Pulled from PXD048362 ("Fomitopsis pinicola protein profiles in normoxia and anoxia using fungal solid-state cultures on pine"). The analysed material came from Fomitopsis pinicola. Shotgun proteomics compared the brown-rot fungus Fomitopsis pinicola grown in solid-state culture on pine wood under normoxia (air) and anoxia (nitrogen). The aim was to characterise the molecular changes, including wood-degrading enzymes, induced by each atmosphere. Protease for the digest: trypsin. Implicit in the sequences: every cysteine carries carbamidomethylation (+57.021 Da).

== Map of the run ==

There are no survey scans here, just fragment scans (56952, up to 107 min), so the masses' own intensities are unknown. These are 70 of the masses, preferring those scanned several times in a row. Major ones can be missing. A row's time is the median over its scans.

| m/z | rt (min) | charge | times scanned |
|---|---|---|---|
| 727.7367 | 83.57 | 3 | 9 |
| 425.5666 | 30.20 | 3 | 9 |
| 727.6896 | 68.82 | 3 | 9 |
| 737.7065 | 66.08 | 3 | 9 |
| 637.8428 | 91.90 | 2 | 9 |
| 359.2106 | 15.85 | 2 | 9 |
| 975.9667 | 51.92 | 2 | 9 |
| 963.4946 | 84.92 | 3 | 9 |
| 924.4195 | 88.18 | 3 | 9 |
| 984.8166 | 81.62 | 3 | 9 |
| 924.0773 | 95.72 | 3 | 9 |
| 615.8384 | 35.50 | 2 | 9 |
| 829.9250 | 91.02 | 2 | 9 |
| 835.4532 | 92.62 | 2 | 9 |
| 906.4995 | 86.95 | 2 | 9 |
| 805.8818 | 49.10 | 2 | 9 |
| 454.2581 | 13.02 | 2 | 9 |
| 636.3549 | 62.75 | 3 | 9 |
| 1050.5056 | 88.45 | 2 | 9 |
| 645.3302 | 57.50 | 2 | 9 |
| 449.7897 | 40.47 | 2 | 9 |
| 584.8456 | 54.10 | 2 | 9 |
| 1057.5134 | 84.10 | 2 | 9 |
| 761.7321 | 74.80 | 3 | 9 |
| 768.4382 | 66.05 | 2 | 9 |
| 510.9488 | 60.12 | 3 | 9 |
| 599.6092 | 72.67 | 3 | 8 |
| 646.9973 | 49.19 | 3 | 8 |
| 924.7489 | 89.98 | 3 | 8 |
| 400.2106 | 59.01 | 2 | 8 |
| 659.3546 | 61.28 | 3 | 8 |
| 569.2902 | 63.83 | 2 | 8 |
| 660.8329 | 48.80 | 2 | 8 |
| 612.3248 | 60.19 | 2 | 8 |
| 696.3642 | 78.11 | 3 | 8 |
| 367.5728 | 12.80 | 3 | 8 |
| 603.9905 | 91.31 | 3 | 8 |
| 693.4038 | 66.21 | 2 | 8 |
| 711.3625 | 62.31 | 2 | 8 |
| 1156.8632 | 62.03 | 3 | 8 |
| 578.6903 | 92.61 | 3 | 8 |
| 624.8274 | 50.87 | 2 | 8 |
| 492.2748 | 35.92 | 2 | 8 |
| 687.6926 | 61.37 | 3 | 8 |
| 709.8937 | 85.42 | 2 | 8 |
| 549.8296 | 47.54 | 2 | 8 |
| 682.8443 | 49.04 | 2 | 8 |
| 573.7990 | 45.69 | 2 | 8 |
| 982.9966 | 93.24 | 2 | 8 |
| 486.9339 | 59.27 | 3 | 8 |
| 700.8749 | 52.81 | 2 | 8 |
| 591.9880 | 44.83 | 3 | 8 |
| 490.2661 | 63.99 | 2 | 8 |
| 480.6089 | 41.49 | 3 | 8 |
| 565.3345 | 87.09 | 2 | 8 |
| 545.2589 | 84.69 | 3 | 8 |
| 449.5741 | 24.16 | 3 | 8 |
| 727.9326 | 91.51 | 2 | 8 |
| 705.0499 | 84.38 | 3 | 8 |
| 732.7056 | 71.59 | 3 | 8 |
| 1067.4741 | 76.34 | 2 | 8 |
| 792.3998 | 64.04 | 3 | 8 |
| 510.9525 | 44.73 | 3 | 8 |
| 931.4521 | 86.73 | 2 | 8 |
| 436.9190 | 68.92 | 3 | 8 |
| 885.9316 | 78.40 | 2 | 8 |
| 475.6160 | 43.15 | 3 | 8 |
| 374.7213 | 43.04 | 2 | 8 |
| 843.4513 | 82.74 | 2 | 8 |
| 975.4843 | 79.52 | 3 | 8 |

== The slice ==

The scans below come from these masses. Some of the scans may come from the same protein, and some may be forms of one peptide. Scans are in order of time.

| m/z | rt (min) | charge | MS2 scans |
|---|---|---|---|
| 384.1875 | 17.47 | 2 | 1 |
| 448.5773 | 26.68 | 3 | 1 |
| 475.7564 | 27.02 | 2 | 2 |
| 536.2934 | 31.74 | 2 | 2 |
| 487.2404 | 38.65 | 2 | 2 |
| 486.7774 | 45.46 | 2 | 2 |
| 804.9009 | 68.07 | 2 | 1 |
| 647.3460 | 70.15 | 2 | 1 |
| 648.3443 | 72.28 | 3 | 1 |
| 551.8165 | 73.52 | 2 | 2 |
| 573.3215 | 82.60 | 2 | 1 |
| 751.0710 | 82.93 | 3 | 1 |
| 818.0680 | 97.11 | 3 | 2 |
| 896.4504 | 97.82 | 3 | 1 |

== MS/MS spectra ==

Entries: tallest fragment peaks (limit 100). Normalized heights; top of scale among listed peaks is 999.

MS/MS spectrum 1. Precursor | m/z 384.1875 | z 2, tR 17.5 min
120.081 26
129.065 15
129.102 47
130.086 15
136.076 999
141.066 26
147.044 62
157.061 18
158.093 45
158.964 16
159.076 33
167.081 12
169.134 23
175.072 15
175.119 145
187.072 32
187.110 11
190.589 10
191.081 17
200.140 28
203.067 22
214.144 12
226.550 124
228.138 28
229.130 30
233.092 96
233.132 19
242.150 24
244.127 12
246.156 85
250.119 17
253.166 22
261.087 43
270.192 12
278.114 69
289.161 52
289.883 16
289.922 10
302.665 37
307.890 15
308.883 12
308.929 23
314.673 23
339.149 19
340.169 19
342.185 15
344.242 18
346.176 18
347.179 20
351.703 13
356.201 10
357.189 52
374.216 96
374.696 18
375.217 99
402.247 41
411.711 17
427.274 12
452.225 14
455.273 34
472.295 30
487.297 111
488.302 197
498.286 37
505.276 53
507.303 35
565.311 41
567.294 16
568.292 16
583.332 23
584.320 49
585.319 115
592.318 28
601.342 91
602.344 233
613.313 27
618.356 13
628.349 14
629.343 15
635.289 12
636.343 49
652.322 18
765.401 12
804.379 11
Peptide call: no reliable match

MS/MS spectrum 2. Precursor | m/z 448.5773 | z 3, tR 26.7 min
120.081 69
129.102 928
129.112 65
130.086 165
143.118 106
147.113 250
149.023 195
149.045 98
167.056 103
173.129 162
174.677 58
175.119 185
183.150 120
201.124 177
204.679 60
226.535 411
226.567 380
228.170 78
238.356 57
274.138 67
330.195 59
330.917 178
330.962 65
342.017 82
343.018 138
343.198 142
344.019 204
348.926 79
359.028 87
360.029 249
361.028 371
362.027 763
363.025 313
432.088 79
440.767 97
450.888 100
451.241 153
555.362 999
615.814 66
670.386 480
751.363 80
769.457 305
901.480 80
Peptide call: LSLEPERSDAVK
How sure: good
Close rivals: none found
From: Ras-GAP domain-containing protein (FOMPIDRAFT_149416, S8FR93, Fomitopsis schrenkii)
Interpreted peaks: {"y1-H2O": 129.102, "y1-NH3": 130.086, "y1": 147.113, "a2": 173.129, "b2": 201.124, "y2-H2O": 228.170, "y8^2+": 451.241, "y8": 901.480}

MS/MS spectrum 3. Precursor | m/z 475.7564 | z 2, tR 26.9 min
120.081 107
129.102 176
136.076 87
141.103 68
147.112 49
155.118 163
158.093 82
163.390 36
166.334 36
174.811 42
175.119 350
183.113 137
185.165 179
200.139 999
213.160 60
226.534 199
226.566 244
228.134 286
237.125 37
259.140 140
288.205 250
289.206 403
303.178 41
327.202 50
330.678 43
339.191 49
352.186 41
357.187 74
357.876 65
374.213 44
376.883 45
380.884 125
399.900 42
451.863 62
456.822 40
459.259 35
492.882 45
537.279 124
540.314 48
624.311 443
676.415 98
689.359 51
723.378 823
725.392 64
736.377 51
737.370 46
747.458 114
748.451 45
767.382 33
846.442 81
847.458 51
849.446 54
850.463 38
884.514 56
Peptide call: NIVSYAGAR
How sure: firm
Close rivals: none found
From: Beta-hexosaminidase (FOMPIDRAFT_1049856, S8E6K6, Fomitopsis schrenkii)
Interpreted peaks: {"imm(Y)": 136.076, "y1-NH3": 158.093, "y1": 175.119, "internal IV-CO": 185.165, "a2": 200.139, "internal IV": 213.160, "b2": 228.134, "y3": 303.178, "b3": 327.202, "y4-NH3": 357.187, "y4": 374.213, "y5": 537.279, "y6": 624.311, "y7": 723.378}

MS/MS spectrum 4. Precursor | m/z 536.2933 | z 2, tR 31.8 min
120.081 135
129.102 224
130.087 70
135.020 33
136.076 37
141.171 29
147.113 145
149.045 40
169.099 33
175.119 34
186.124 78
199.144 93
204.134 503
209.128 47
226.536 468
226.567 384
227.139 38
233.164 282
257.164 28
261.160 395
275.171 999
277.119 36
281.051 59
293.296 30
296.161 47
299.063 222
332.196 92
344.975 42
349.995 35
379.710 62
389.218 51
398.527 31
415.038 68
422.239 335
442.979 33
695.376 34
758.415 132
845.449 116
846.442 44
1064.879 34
Peptide call: unidentified

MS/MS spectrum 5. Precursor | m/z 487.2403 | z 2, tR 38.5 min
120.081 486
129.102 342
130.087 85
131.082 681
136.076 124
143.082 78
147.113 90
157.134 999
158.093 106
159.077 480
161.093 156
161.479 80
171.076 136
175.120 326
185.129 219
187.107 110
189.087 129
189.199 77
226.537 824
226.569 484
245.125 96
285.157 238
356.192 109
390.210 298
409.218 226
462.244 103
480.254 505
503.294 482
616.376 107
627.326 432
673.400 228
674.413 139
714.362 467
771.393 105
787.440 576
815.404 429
Peptide call: SATSFAFSR
How sure: firm
Close rivals: none found
From: Vesicular-fusion protein SEC18 (FOMPIDRAFT_1037363, S8E611, Fomitopsis schrenkii)
Interpreted peaks: {"imm(F)": 120.081, "a2": 131.082, "y1-NH3": 158.093, "b2": 159.077, "internal TS-CO": 161.093, "internal TS-H2O": 171.076, "y1": 175.120, "internal TS": 189.087, "y2-NH3": 245.125, "y3": 409.218, "y4-H2O": 462.244, "y4": 480.254, "y5": 627.326, "y6": 714.362, "y7": 815.404}
Probable second peptide in the scan: AINGLLASGR/2 at m/z 486.29, with b2 185.129, b4 356.192, y4 390.210, y5 503.294, y6 616.376, y7 673.400, y8 787.440

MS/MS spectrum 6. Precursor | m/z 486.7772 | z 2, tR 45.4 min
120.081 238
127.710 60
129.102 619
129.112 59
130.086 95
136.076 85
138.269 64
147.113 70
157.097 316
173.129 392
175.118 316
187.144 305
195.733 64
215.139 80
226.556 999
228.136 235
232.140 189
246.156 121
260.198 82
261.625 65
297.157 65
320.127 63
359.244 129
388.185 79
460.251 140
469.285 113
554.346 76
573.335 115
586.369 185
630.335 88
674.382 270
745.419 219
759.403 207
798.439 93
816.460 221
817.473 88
Peptide call: GVAATLLDGR
How sure: firm
Close rivals: none found
From: Ras-GAP domain-containing protein (FOMPIDRAFT_149416, S8FR93, Fomitopsis schrenkii)
Interpreted peaks: {"a2": 129.102, "imm(R)": 129.112, "b2": 157.097, "y1": 175.118, "internal TL-CO": 187.144, "internal TL": 215.139, "b3": 228.136, "y2": 232.140, "y4": 460.251, "y5": 573.335, "y6": 674.382, "y7": 745.419, "b9": 798.439, "y8": 816.460}

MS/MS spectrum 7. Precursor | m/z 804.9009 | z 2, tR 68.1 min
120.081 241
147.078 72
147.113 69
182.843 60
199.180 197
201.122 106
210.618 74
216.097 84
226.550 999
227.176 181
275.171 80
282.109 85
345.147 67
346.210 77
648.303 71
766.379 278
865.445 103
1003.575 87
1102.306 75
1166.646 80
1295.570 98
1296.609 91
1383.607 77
Peptide call: LLSPDSMVGFSEAQK
How sure: firm
Close rivals: none found
From: Vesicular-fusion protein SEC18 (FOMPIDRAFT_1037363, S8E611, Fomitopsis schrenkii)
Interpreted peaks: {"imm(F)": 120.081, "y1": 147.113, "a2": 199.180, "internal LS": 201.122, "b2": 227.176, "y2": 275.171, "y3": 346.210, "y12^2+": 648.303, "y7": 766.379, "y8": 865.445}

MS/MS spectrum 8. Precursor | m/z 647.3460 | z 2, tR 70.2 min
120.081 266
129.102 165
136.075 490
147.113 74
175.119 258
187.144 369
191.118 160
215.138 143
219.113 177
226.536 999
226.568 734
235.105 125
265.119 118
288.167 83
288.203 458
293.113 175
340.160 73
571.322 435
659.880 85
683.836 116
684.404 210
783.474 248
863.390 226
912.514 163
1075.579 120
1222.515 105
Peptide call: FAYEVIPADIR
How sure: firm
Close rivals: none found
From: Ras-GAP domain-containing protein (FOMPIDRAFT_149416, S8FR93, Fomitopsis schrenkii)
Interpreted peaks: {"imm(F)": 120.081, "imm(Y)": 136.075, "y1": 175.119, "a2": 191.118, "b2": 219.113, "internal YE-CO": 265.119, "y2": 288.203, "internal YE": 293.113, "y5": 571.322, "y6": 684.404, "y7": 783.474, "y8": 912.514, "y9": 1075.579}

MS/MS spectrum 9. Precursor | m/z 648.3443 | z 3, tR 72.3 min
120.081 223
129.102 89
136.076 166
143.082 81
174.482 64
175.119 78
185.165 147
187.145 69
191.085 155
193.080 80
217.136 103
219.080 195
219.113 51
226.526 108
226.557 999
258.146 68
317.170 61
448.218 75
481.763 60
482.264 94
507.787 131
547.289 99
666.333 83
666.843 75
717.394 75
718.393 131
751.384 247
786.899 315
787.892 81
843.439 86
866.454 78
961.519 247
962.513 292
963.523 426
Peptide call: VGTLAGISDDIEDLRVNR
How sure: good
Close rivals: none found
From: Vesicular-fusion protein SEC18 (FOMPIDRAFT_1037363, S8E611, Fomitopsis schrenkii)
Interpreted peaks: {"a2": 129.102, "y1": 175.119, "b3": 258.146, "y8^2+": 507.787, "y11^2+": 666.333, "y13^2+": 751.384, "y14^2+": 786.899, "y15^2+": 843.439}

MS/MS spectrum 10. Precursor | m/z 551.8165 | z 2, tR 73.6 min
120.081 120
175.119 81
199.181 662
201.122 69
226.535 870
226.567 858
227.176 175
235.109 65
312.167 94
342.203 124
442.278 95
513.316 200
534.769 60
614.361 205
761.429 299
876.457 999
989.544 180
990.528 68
Peptide call: LLDFTAIGPR
How sure: firm
Close rivals: none found
From: Vesicular-fusion protein SEC18 (FOMPIDRAFT_1037363, S8E611, Fomitopsis schrenkii)
Interpreted peaks: {"imm(F)": 120.081, "y1": 175.119, "a2": 199.181, "b2": 227.176, "y3-NH3": 312.167, "b3": 342.203, "y4": 442.278, "y5": 513.316, "y6": 614.361, "y7": 761.429, "y8": 876.457, "y9": 989.544}

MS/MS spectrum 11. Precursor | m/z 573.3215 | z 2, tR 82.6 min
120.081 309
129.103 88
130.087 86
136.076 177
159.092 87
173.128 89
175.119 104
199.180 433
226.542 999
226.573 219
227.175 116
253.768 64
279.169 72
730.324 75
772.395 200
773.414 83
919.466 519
Peptide call: LIFSYVFTR
How sure: good
Close rivals: none found
From: Ras-GAP domain-containing protein (FOMPIDRAFT_149416, S8FR93, Fomitopsis schrenkii)
Interpreted peaks: {"imm(F)": 120.081, "imm(Y)": 136.076, "y1": 175.119, "a2": 199.180, "b2": 227.175, "y6": 772.395, "y7": 919.466}

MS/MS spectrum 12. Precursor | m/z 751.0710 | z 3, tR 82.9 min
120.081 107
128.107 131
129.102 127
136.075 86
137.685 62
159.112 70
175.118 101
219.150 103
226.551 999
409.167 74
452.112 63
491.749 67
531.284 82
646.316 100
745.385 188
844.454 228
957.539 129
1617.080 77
Peptide call: VFADSYKSPLSVIVVDNIER
How sure: good
Close rivals: none found
From: Vesicular-fusion protein SEC18 (FOMPIDRAFT_1037363, S8E611, Fomitopsis schrenkii)
Interpreted peaks: {"imm(F)": 120.081, "imm(Y)": 136.075, "y1": 175.118, "a2": 219.150, "y4": 531.284, "y5": 646.316, "y6": 745.385, "y7": 844.454, "y8": 957.539}

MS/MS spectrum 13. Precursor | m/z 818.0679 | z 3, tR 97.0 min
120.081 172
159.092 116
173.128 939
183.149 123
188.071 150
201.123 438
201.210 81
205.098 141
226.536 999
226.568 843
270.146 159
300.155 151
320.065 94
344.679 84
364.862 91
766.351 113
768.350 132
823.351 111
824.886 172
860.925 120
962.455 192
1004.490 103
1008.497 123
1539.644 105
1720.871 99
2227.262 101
Peptide call: SISLQPLWCALRPHECDLAW
How sure: tentative
Close rivals: none found
From: Beta-hexosaminidase (FOMPIDRAFT_1049856, S8E6K6, Fomitopsis schrenkii), if the peptide is right
Interpreted peaks: {"imm(W)": 159.092, "a2": 173.128, "b2": 201.123, "y1": 205.098, "b3-H2O": 270.146, "internal DLA": 300.155, "y15^2+": 962.455}

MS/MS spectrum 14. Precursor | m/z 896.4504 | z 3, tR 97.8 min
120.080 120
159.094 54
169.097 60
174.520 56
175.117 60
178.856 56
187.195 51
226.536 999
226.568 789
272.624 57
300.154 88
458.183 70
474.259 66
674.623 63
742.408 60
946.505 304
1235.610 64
Peptide call: IADIVTEWIQDPASSDPAFTVQQR
How sure: tentative
Close rivals: none found
From: Ras-GAP domain-containing protein (FOMPIDRAFT_149416, S8FR93, Fomitopsis schrenkii), if the peptide is right
Interpreted peaks: {"imm(F)": 120.080, "imm(W)": 159.094, "y1": 175.117, "b3": 300.154, "internal PASSD": 458.183, "b7": 742.408, "y8": 946.505, "y11": 1235.610}

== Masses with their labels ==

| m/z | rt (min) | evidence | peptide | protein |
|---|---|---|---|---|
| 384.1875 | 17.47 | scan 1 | unassigned | - |
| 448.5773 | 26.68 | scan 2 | LSLEPERSDAVK | Ras-GAP domain-containing protein (S8FR93) |
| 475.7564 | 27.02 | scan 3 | NIVSYAGAR | Beta-hexosaminidase (S8E6K6) |
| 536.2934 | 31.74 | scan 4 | unassigned | - |
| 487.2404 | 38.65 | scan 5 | SATSFAFSR | Vesicular-fusion protein SEC18 (S8E611) |
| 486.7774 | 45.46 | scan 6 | GVAATLLDGR | Ras-GAP domain-containing protein (S8FR93) |
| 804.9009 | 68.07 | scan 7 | LLSPDSMVGFSEAQK | Vesicular-fusion protein SEC18 (S8E611) |
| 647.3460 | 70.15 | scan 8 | FAYEVIPADIR | Ras-GAP domain-containing protein (S8FR93) |
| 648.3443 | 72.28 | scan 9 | VGTLAGISDDIEDLRVNR | Vesicular-fusion protein SEC18 (S8E611) |
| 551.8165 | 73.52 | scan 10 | LLDFTAIGPR | Vesicular-fusion protein SEC18 (S8E611) |
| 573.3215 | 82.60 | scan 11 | LIFSYVFTR | Ras-GAP domain-containing protein (S8FR93) |
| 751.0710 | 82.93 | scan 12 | VFADSYKSPLSVIVVDNIER | Vesicular-fusion protein SEC18 (S8E611) |
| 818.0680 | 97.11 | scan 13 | SISLQPLWCALRPHECDLAW (uncertain) | Beta-hexosaminidase (S8E6K6), if the peptide is right |
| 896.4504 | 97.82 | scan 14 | IADIVTEWIQDPASSDPAFTVQQR (uncertain) | Ras-GAP domain-containing protein (S8FR93), if the peptide is right |

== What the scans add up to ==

- Scans 2, 6, 8 and 11: 4 peptides of Ras-GAP domain-containing protein (FOMPIDRAFT_149416, S8FR93, Fomitopsis schrenkii). These scans cover residues 593-604, 1284-1292, 1753-1763 and 2440-2449 of its 2732 residues. Scan 14 may belong here too.
- Scans 5, 7, 9, 10 and 12: 5 peptides of Vesicular-fusion protein SEC18 (FOMPIDRAFT_1037363, S8E611, Fomitopsis schrenkii). These scans cover residues 504-512, 516-533, 622-636 and 643-672 of its 807 residues.